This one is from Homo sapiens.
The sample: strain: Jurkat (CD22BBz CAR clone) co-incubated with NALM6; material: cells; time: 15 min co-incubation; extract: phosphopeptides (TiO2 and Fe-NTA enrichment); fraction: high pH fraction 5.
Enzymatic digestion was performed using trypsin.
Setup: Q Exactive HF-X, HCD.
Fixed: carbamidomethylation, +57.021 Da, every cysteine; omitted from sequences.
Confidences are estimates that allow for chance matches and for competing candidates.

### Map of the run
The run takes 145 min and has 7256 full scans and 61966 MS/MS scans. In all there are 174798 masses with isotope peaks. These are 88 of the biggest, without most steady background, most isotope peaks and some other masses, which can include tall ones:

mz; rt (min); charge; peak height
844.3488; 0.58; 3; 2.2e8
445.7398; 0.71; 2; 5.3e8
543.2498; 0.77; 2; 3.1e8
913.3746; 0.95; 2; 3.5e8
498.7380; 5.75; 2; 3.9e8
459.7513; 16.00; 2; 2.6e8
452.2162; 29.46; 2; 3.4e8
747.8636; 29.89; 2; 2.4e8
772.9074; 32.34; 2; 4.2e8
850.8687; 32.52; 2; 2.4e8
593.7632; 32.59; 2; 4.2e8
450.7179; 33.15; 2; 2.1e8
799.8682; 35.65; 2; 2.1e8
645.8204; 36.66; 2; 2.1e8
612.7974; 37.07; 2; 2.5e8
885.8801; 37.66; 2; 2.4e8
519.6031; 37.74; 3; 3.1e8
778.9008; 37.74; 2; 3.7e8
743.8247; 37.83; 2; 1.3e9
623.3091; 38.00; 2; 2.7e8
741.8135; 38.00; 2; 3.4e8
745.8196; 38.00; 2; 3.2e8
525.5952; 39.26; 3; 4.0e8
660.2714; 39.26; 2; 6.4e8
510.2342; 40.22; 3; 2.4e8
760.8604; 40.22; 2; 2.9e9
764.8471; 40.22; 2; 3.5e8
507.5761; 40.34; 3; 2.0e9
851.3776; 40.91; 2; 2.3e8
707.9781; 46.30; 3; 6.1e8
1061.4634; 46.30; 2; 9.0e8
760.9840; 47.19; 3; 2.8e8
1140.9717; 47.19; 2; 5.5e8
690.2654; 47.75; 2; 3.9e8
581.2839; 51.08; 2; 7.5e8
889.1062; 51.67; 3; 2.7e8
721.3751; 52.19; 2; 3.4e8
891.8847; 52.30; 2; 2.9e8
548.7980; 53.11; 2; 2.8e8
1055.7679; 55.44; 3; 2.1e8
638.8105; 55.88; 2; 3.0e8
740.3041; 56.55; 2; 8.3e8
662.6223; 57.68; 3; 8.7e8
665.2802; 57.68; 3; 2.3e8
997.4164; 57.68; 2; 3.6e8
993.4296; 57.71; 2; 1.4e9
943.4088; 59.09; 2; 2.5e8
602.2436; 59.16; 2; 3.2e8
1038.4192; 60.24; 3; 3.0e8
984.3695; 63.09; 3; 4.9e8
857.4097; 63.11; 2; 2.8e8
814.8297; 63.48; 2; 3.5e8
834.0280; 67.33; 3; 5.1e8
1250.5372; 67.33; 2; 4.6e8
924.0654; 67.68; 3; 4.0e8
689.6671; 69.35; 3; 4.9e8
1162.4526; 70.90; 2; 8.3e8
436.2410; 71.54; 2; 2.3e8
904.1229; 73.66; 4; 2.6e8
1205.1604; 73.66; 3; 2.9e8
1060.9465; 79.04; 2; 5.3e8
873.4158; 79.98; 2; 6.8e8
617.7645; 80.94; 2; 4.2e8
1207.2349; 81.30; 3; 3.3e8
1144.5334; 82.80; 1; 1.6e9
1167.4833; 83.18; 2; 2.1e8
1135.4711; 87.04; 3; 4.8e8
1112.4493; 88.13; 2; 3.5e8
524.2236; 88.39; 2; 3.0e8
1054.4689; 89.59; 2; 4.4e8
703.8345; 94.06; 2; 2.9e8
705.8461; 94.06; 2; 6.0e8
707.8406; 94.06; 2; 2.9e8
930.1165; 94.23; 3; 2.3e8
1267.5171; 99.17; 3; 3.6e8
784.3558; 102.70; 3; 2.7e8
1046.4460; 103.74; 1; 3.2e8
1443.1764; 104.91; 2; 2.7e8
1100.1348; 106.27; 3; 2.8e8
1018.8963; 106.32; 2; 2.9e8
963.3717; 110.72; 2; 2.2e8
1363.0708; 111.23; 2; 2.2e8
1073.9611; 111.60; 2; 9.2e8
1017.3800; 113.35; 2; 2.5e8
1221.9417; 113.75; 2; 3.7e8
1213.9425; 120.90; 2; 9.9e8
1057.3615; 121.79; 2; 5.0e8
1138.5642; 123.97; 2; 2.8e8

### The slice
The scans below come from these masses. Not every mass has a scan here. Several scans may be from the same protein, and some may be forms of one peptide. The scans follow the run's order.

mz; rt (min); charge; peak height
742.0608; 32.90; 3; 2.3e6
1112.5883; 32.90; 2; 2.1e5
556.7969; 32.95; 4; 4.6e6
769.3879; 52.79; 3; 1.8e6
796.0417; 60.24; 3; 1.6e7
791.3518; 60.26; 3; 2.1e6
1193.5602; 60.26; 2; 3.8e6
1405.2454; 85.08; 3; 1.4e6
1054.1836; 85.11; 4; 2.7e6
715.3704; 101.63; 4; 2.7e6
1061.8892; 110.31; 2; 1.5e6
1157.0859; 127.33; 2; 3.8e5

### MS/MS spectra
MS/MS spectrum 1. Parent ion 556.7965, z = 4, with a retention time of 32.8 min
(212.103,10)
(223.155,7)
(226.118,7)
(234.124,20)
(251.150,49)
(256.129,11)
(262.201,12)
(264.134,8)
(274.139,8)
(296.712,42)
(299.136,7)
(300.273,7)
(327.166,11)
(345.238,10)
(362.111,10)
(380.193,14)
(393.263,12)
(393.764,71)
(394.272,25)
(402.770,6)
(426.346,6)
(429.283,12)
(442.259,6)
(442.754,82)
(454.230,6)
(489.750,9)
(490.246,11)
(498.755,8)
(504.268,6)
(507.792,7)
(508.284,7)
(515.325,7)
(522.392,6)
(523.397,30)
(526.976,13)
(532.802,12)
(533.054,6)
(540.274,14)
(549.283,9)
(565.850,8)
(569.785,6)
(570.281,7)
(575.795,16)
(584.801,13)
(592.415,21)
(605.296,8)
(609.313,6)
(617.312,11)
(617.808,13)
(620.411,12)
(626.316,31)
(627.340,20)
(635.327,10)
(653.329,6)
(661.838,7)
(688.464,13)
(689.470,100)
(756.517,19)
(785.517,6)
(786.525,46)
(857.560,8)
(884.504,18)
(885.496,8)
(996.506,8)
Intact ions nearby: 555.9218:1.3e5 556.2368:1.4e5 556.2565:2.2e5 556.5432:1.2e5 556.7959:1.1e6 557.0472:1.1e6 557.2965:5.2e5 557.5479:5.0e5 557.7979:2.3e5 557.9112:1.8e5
Best hit: IHEK[Label:2H(4)]DPNSATATAPPS[Phospho]PLK[Label:2H(4)]R[Label:13C(6)]
Confidence: 0.99
Peaks accounted for: {"212.103": "internal PN", "223.155": "a2", "251.150": "b2", "256.129": "internal TAT-H2O", "262.201": "y4++", "274.139": "internal TAT", "296.712": "y5-H3PO4++", "299.136": "internal PNS", "345.238": "y6-H3PO4++", "362.111": "internal PPS[Phospho]", "380.193": "b3", "393.764": "y7-H3PO4++", "426.346": "y3", "429.283": "y8-H3PO4++", "442.754": "y7++", "454.230": "b8-H2O++", "489.750": "b9-H2O++", "490.246": "b9-NH3++", "498.755": "b9++", "515.325": "y10-H3PO4++", "523.397": "y4", "540.274": "b10-H2O++", "549.283": "b10++", "565.850": "y11-H3PO4++", "575.795": "b11-H2O++", "584.801": "b11++", "592.415": "y5-H3PO4", "626.316": "b12-H2O++", "627.340": "b5", "635.327": "b12++", "661.838": "b13-H2O++", "689.470": "y6-H3PO4", "786.525": "y7-H3PO4", "857.560": "y8-H3PO4", "884.504": "y7", "996.506": "b9"}

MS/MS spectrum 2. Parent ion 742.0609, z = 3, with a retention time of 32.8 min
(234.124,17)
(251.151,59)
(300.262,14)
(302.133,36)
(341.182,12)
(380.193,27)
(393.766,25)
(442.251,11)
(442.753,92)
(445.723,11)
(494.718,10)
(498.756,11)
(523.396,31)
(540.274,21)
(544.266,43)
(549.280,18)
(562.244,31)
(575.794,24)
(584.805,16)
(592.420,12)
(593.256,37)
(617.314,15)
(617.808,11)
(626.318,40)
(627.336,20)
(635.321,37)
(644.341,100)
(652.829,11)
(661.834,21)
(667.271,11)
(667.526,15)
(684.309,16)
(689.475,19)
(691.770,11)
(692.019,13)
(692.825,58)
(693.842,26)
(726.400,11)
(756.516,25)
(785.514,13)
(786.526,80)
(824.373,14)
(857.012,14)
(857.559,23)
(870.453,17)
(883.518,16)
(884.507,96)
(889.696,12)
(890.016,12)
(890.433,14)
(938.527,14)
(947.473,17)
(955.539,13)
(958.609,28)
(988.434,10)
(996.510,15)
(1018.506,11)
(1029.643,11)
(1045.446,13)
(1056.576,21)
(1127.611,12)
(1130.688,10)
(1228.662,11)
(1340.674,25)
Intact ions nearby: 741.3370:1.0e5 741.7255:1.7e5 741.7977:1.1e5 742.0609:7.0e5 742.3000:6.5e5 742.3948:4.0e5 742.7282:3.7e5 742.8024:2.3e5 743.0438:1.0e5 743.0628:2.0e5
The same neutral mass as scan 1, in a different charge state and at about the same time. The peaks in common include scan 1's b9, b9++, b10++, b11++, b12++, y4, y7 and y7++.
Best hit: IHEK[Label:2H(4)]DPNSATATAPPS[Phospho]PLK[Label:2H(4)]R[Label:13C(6)]
Confidence: 0.99
Peaks accounted for: {"251.151": "b2", "341.182": "internal ATAP", "380.193": "b3", "393.766": "y7-H3PO4++", "442.753": "y7++", "498.756": "b9++", "523.396": "y4", "540.274": "b10-H2O++", "549.280": "b10++", "575.794": "b11-H2O++", "584.805": "b11++", "592.420": "y5-H3PO4", "626.318": "b12-H2O++", "627.336": "b5", "635.321": "b12++", "661.834": "b13-H2O++", "689.475": "y6-H3PO4", "786.526": "y7-H3PO4", "857.559": "y8-H3PO4", "884.507": "y7", "955.539": "y8", "958.609": "y9-H3PO4", "996.510": "b9", "1029.643": "y10-H3PO4", "1056.576": "y9", "1127.611": "y10", "1130.688": "y11-H3PO4", "1228.662": "y11", "1340.674": "b13"}

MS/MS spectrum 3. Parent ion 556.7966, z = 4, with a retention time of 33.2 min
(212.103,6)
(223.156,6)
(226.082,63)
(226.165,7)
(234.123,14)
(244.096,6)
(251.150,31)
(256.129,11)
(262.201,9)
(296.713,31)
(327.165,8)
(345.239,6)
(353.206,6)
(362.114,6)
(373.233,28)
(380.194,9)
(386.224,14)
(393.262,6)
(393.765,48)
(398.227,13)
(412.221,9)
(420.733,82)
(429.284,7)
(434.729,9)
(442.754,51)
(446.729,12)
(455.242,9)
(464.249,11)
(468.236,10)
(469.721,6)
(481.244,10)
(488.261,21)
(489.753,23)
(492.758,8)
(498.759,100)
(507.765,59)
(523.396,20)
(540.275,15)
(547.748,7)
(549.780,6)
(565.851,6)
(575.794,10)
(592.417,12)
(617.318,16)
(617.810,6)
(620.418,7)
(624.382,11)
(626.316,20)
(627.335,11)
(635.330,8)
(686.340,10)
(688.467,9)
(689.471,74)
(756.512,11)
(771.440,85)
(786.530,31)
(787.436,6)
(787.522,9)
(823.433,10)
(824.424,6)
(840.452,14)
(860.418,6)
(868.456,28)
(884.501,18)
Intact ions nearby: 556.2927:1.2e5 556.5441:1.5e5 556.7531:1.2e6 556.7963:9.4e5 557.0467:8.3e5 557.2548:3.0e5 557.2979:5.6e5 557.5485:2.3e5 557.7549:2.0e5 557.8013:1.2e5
Same precursor as scan 1 and at about the same time. Recurring here: scan 1's b3, b5, b9++, b12++, y4, y4++, y7 and y7++.
Best hit: IHEK[Label:2H(4)]DPNSATATAPPS[Phospho]PLK[Label:2H(4)]R[Label:13C(6)]
Confidence: 0.90
Peaks accounted for: {"212.103": "internal PN", "223.156": "a2", "251.150": "b2", "262.201": "y4++", "296.713": "y5-H3PO4++", "345.239": "y6-H3PO4++", "362.114": "internal PPS[Phospho]", "380.194": "b3", "393.765": "y7-H3PO4++", "429.284": "y8-H3PO4++", "442.754": "y7++", "489.753": "b9-H2O++", "498.759": "b9++", "523.396": "y4", "540.275": "b10-H2O++", "565.851": "y11-H3PO4++", "575.794": "b11-H2O++", "592.417": "y5-H3PO4", "626.316": "b12-H2O++", "627.335": "b5", "635.330": "b12++", "689.471": "y6-H3PO4", "786.530": "y7-H3PO4", "884.501": "y7"}

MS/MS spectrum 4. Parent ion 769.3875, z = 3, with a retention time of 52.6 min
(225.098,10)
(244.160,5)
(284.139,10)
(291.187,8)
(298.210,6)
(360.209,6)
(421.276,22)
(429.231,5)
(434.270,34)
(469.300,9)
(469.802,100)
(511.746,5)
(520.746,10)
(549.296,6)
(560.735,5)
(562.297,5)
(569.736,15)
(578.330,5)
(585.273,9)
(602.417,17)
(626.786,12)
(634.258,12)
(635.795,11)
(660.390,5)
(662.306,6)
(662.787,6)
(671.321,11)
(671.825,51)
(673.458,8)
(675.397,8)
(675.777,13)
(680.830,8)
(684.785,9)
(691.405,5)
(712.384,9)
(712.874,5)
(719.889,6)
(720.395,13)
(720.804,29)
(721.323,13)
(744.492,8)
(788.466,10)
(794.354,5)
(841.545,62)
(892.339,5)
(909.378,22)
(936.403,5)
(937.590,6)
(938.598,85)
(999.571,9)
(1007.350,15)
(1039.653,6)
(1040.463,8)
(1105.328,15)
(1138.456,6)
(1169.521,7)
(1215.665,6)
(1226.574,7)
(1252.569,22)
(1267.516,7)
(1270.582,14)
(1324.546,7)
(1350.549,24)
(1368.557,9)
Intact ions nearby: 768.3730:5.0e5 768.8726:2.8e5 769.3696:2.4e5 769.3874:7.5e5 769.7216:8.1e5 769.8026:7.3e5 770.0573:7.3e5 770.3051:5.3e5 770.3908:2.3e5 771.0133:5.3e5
Best hit: K[Label:2H(4)]R[Label:13C(6)]ES[Phospho]ESESDETPPAAPQLIK[Label:2H(4)]
Confidence: 0.50
Alternative assignments: K[Label:2H(4)]R[Label:13C(6)]ESES[Phospho]ESDETPPAAPQLIK[Label:2H(4)], probability 0.30; K[Label:2H(4)]R[Label:13C(6)]ESESES[Phospho]DETPPAAPQLIK[Label:2H(4)], probability 0.10
Fragments explained for the leading candidate: {"421.276": "y8++", "469.802": "y9++", "520.746": "b9-H3PO4++", "560.735": "b9-H2O++", "562.297": "internal PPAAPQ", "569.736": "b9++", "578.330": "internal PAAPQL", "585.273": "b10-H3PO4++", "602.417": "y5", "634.258": "b10++", "635.795": "b11-H3PO4++", "673.458": "y6", "675.777": "b11-H2O++", "684.785": "b11++", "744.492": "y7", "841.545": "y8", "936.403": "b7", "938.598": "y9", "1039.653": "y10", "1138.456": "b9", "1267.516": "b10", "1270.582": "b11-H3PO4", "1350.549": "b11-H2O", "1368.557": "b11"}

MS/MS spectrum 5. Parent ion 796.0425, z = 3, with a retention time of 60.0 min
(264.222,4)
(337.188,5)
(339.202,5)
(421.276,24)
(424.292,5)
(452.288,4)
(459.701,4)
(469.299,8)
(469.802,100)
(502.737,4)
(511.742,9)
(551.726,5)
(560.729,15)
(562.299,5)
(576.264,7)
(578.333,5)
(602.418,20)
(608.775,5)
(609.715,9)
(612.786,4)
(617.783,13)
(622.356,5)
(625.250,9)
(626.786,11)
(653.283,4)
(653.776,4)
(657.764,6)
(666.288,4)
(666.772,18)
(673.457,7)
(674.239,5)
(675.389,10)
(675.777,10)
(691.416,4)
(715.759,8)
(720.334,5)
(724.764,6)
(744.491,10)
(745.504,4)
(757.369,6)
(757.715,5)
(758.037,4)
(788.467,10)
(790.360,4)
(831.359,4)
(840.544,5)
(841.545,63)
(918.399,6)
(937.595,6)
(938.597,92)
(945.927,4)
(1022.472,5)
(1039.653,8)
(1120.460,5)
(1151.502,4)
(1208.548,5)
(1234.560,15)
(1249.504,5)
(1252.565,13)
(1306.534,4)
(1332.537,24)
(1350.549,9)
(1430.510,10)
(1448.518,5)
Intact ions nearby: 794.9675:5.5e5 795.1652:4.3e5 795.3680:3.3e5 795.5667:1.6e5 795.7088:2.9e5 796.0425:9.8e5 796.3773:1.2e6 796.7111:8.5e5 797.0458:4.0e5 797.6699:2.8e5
Best hit: K[Label:2H(4)]R[Label:13C(6)]ES[Phospho]ES[Phospho]ESDETPPAAPQLIK[Label:2H(4)]
Confidence: 0.90
Alternative assignments: K[Label:2H(4)]R[Label:13C(6)]ES[Phospho]ESES[Phospho]DETPPAAPQLIK[Label:2H(4)], probability 0.05
Fragments explained for the leading candidate: {"264.222": "y2", "337.188": "internal PPAA", "339.202": "internal PQL", "421.276": "y8++", "424.292": "b3", "452.288": "internal PQLI", "459.701": "b7-H3PO4++", "469.802": "y9++", "560.729": "b9-H3PO4++", "562.299": "internal PPAAPQ", "578.333": "internal PAAPQL", "602.418": "y5", "609.715": "b9++", "622.356": "b5-H3PO4", "625.250": "b10-H3PO4++", "673.457": "y6", "674.239": "b10++", "675.777": "b11-H3PO4++", "715.759": "b11-H2O++", "720.334": "b5", "724.764": "b11++", "744.491": "y7", "790.360": "parent-NH3+++", "841.545": "y8", "918.399": "b7-H3PO4", "938.597": "y9", "1039.653": "y10", "1120.460": "b9-H3PO4", "1249.504": "b10-H3PO4", "1350.549": "b11-H3PO4", "1430.510": "b11-H2O", "1448.518": "b11"}

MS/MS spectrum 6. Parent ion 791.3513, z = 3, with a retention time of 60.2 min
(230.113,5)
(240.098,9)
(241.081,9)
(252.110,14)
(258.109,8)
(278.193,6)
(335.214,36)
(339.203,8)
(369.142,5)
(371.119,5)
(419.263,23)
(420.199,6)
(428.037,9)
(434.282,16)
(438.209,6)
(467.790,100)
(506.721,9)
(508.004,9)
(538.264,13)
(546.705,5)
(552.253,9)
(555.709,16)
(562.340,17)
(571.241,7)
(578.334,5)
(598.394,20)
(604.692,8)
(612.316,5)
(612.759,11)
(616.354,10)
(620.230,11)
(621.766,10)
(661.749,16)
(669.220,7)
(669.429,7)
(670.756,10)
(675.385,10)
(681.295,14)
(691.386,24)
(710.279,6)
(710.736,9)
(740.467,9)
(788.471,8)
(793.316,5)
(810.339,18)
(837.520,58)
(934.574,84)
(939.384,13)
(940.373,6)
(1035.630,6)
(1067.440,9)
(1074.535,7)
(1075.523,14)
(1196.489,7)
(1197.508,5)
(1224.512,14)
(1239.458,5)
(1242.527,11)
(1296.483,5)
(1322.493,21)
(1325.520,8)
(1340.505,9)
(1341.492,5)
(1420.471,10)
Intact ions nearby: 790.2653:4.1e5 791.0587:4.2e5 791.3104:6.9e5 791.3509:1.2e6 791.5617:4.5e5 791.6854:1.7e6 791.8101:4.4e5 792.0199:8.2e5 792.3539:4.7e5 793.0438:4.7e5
Best hit: KRES[Phospho]ESES[Phospho]DETPPAAPQLIK
Confidence: 0.35
Alternative assignments: KRES[Phospho]ES[Phospho]ESDETPPAAPQLIK, probability 0.35; KRESES[Phospho]ES[Phospho]DETPPAAPQLIK, probability 0.15
Fragments explained for the leading candidate: {"339.203": "internal PQL", "419.263": "y8++", "467.790": "y9++", "555.709": "b9-H3PO4++", "578.334": "internal PAAPQL", "598.394": "y5", "604.692": "b9++", "612.316": "b5-H3PO4", "620.230": "b10-H3PO4++", "669.220": "b10++", "669.429": "y6", "670.756": "b11-H3PO4++", "710.736": "b11-H2O++", "740.467": "y7", "837.520": "y8", "934.574": "y9", "1035.630": "y10", "1239.458": "b10-H3PO4", "1340.505": "b11-H3PO4", "1420.471": "b11-H2O"}

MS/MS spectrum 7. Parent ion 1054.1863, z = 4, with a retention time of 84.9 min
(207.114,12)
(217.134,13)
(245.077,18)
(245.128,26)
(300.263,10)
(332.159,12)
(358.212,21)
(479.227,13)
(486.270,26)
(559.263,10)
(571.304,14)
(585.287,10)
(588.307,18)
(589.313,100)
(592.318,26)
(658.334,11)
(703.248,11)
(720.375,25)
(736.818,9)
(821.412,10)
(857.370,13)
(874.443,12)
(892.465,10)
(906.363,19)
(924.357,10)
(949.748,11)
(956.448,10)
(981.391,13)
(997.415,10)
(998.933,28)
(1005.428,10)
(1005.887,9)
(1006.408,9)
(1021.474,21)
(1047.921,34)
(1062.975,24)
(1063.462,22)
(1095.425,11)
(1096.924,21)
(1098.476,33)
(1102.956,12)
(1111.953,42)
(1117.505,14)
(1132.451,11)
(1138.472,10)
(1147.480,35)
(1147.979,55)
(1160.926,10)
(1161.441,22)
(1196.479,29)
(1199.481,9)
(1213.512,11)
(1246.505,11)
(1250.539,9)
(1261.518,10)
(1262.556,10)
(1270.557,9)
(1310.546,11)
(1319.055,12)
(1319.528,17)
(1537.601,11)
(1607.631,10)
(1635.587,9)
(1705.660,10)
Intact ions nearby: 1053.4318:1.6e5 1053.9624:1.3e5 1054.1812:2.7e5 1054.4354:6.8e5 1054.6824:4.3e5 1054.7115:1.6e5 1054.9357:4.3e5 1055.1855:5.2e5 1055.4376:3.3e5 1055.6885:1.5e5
Best hit: FSPFLQTAEDNTQDEVAGAPADHHGPS[Phospho]DEEQGS[Phospho]PPEDK[Label:2H(4)]
Confidence: 0.90
Peaks accounted for: {"207.114": "a2", "217.134": "internal PF-CO", "245.077": "internal ED", "245.128": "internal PF", "332.159": "b3", "358.212": "internal PFL", "479.227": "b4", "486.270": "internal PFLQ", "571.304": "y5-H2O", "589.313": "y5", "592.318": "b5", "658.334": "y6-H3PO4", "720.375": "b6", "821.412": "b7", "874.443": "b8-H2O", "892.465": "b8", "906.363": "y16-H3PO4++", "924.357": "y8-NH3", "1047.921": "y19-H3PO4++", "1096.924": "y19++", "1111.953": "y21-H3PO4++", "1147.480": "y22-H3PO4++", "1147.979": "y22-H3PO4++ 13C", "1160.926": "y21++", "1196.479": "y22++", "1199.481": "y10", "1261.518": "y24-H3PO4++", "1319.055": "y25-H3PO4++", "1537.601": "y14-H3PO4", "1635.587": "y14"}

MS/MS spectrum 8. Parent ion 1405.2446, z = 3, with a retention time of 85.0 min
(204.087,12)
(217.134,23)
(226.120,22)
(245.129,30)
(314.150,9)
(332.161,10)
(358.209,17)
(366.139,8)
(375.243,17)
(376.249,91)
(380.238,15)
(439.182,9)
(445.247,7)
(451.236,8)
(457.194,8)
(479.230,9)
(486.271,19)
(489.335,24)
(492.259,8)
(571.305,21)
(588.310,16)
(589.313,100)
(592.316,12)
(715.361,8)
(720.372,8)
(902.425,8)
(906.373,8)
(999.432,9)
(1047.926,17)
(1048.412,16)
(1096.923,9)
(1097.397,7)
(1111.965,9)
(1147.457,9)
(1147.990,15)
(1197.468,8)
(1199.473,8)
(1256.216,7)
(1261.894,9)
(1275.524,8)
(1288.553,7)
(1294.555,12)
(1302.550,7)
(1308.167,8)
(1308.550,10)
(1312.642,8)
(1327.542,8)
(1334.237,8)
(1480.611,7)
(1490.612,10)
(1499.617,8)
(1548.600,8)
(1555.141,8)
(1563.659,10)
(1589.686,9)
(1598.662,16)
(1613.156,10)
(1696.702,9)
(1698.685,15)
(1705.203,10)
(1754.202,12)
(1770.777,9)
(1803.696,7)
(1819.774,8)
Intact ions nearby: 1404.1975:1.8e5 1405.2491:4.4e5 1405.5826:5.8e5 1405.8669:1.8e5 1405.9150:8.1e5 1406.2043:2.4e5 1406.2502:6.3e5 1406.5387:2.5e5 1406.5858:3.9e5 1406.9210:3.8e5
The same neutral mass as scan 7, in a different charge state and at about the same time. Shared peaks include scan 7's b3, b4, b5, b6, y5, y10 and y19++.
Best hit: FSPFLQTAEDNTQDEVAGAPADHHGPS[Phospho]DEEQGS[Phospho]PPEDK[Label:2H(4)]
Confidence: 0.90
Peaks accounted for: {"226.120": "internal GAP", "314.150": "b3-H2O", "332.161": "b3", "439.182": "internal PPED", "445.247": "internal SPFL", "451.236": "a4", "479.230": "b4", "486.271": "internal PFLQ", "492.259": "y4", "571.305": "y5-H2O", "589.313": "y5", "592.316": "b5", "715.361": "y7-H3PO4", "720.372": "b6", "906.373": "y16-H3PO4++", "1047.926": "y19-H3PO4++", "1096.923": "y19++", "1111.965": "y21-H3PO4++", "1147.457": "y22-H3PO4++", "1199.473": "y10", "1490.612": "y28-H3PO4++", "1499.617": "b28-NH3++", "1563.659": "b29-H2O++", "1698.685": "y32-H3PO4++"}

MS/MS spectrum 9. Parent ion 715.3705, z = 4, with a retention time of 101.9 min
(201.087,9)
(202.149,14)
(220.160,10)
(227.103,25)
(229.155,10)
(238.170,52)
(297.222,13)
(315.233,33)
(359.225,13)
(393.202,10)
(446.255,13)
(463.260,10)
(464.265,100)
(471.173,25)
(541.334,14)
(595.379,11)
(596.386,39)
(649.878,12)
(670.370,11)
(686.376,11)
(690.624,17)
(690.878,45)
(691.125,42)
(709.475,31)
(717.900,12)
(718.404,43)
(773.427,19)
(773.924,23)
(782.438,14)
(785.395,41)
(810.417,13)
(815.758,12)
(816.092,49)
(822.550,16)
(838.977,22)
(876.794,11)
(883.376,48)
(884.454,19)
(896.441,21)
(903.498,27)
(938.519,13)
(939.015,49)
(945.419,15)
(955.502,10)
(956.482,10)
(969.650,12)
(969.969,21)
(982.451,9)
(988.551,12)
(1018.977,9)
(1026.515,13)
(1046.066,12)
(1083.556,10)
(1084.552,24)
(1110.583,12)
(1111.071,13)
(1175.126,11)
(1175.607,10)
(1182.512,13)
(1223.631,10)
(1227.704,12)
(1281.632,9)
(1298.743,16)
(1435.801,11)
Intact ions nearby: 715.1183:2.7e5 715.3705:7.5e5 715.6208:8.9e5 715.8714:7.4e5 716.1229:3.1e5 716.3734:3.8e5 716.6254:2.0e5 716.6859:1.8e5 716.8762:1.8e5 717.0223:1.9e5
Best hit: K[Label:2H(4)]S[Phospho]LPEEDVAEIQHAEEFLIK[Label:2H(4)]PESK[Label:2H(4)]
Confidence: 0.99
Peaks accounted for: {"201.087": "internal AE", "202.149": "b2-H3PO4", "220.160": "y2-H2O", "227.103": "internal PE", "238.170": "y2", "315.233": "b3-H3PO4", "359.225": "internal K[Label:2H(4)]PE", "393.202": "b7-H3PO4++", "446.255": "y4-H2O", "464.265": "y4", "471.173": "internal PEED", "541.334": "b5-H3PO4", "596.386": "y5", "649.878": "y11++", "670.370": "b6-H3PO4", "690.878": "parent-H3PO4++++", "691.125": "parent-H3PO4++++ 13C", "709.475": "y6", "718.404": "y12++", "773.427": "y13-H2O++", "773.924": "y13-NH3++", "782.438": "y13++", "785.395": "b7-H3PO4", "816.092": "y21+++", "822.550": "y7", "838.977": "y14++", "883.376": "b7", "896.441": "b16-H3PO4++", "903.498": "y15++", "939.015": "y16++", "945.419": "b16++", "955.502": "b9-H3PO4", "969.969": "b17-H3PO4++", "982.451": "b8", "988.551": "y17++", "1026.515": "b18-H3PO4++", "1046.066": "y18++", "1084.552": "b10-H3PO4", "1110.583": "y19++", "1182.512": "b10", "1223.631": "y21++", "1227.704": "y10", "1298.743": "y11", "1435.801": "y12"}

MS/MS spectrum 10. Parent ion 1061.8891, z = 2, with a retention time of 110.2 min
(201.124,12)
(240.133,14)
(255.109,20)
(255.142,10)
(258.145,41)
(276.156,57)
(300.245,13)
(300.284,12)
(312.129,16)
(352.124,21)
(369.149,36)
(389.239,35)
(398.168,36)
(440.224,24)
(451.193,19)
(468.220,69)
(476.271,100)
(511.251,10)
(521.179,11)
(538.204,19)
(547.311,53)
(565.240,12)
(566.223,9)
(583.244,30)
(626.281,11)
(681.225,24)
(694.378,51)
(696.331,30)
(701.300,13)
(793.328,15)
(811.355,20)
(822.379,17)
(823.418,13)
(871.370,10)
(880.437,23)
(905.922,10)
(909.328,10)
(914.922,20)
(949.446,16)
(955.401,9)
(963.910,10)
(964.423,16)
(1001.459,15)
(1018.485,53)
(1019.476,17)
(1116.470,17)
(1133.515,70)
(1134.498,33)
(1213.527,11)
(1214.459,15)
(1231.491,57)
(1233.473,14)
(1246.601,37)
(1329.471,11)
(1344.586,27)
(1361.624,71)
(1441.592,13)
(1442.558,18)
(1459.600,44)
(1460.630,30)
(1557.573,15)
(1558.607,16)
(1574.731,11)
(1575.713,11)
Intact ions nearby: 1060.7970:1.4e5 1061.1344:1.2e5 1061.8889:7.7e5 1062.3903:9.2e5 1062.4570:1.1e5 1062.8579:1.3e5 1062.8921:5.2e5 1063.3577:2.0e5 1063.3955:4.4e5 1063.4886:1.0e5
Best hit: ANS[Phospho]GGVDLDS[Phospho]S[Phospho]GEFASIEK
Confidence: 0.90
Peaks accounted for: {"201.124": "internal SI", "255.109": "b3-H3PO4", "258.145": "y2-H2O", "276.156": "y2", "312.129": "b4-H3PO4", "369.149": "b5-H3PO4", "389.239": "y3", "468.220": "b6-H3PO4", "476.271": "y4", "547.311": "y5", "583.244": "b7-H3PO4", "681.225": "b7", "694.378": "y6", "696.331": "b8-H3PO4", "811.355": "b9-H3PO4", "823.418": "y7", "880.437": "y8", "909.328": "b9", "949.446": "y9-H3PO4", "1116.470": "y10-H3PO4", "1214.459": "y10", "1231.491": "y11-H3PO4", "1329.471": "y11", "1344.586": "y12-H3PO4", "1442.558": "y12", "1459.600": "y13-H3PO4", "1557.573": "y13"}

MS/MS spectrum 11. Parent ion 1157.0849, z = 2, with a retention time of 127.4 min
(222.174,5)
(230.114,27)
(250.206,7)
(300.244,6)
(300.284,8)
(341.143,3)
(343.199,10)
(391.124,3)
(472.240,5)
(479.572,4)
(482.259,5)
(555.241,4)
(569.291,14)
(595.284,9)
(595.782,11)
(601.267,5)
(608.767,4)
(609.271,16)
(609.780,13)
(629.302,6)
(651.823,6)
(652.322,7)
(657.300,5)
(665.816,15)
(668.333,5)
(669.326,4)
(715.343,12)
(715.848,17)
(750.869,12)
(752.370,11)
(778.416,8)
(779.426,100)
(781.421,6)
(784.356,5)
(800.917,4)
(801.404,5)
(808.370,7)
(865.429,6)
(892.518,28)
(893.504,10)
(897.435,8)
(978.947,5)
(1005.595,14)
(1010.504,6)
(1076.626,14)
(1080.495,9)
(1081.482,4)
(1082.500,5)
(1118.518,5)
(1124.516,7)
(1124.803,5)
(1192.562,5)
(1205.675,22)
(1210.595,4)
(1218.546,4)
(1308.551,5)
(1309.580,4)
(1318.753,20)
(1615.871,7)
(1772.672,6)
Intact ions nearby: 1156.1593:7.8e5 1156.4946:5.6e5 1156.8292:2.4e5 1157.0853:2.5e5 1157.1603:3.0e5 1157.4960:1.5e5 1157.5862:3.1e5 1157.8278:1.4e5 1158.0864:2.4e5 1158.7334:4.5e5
Best hit: TQLEQDS[Phospho]IIEALLPLSMEAK[Label:2H(4)]
Confidence: 0.99
Peaks accounted for: {"222.174": "y2", "230.114": "b2", "343.199": "b3", "472.240": "b4", "482.259": "y4", "569.291": "y5", "779.426": "y7", "892.518": "y8", "897.435": "b8-H3PO4", "1005.595": "y9", "1076.626": "y10", "1205.675": "y11", "1210.595": "b11-H3PO4", "1318.753": "y12"}

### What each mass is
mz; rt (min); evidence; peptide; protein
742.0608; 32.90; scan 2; IHEK[Label:2H(4)]DPNSATATAPPS[Phospho]PLK[Label:2H(4)]R[Label:13C(6)]; RREB1
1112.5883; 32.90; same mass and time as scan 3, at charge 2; IHEK[Label:2H(4)]DPNSATATAPPS[Phospho]PLK[Label:2H(4)]R[Label:13C(6)]; RREB1
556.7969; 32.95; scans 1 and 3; IHEK[Label:2H(4)]DPNSATATAPPS[Phospho]PLK[Label:2H(4)]R[Label:13C(6)]; RREB1
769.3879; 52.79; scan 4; K[Label:2H(4)]R[Label:13C(6)]ES[Phospho]ESESDETPPAAPQLIK[Label:2H(4)] (site uncertain); DKC1
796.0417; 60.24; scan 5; K[Label:2H(4)]R[Label:13C(6)]ES[Phospho]ES[Phospho]ESDETPPAAPQLIK[Label:2H(4)] (site uncertain); DKC1
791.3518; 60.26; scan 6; KRES[Phospho]ESES[Phospho]DETPPAAPQLIK (site uncertain); DKC1
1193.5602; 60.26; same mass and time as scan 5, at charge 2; K[Label:2H(4)]R[Label:13C(6)]ES[Phospho]ES[Phospho]ESDETPPAAPQLIK[Label:2H(4)] (site uncertain); DKC1
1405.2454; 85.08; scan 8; FSPFLQTAEDNTQDEVAGAPADHHGPS[Phospho]DEEQGS[Phospho]PPEDK[Label:2H(4)]; RREB1
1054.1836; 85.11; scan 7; FSPFLQTAEDNTQDEVAGAPADHHGPS[Phospho]DEEQGS[Phospho]PPEDK[Label:2H(4)]; RREB1
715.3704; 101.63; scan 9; K[Label:2H(4)]S[Phospho]LPEEDVAEIQHAEEFLIK[Label:2H(4)]PESK[Label:2H(4)]; DKC1
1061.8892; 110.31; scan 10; ANS[Phospho]GGVDLDS[Phospho]S[Phospho]GEFASIEK; RREB1
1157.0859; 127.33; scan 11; TQLEQDS[Phospho]IIEALLPLSMEAK[Label:2H(4)]; RREB1

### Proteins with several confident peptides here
- Scans 1, 2, 3, 7, 8, 10 and 11: 4 peptides of Ras-responsive element-binding protein 1 (RREB1, Q92766). These scans cover residues 146-165, 594-613, 1165-1183 and 1193-1230 of its 1687 residues.
- Scans 4, 5, 6 and 9: 2 peptides of H/ACA ribonucleoprotein complex subunit DKC1 (DKC1, O60832). These scans cover residues 20-43 and 448-467 of its 514 residues.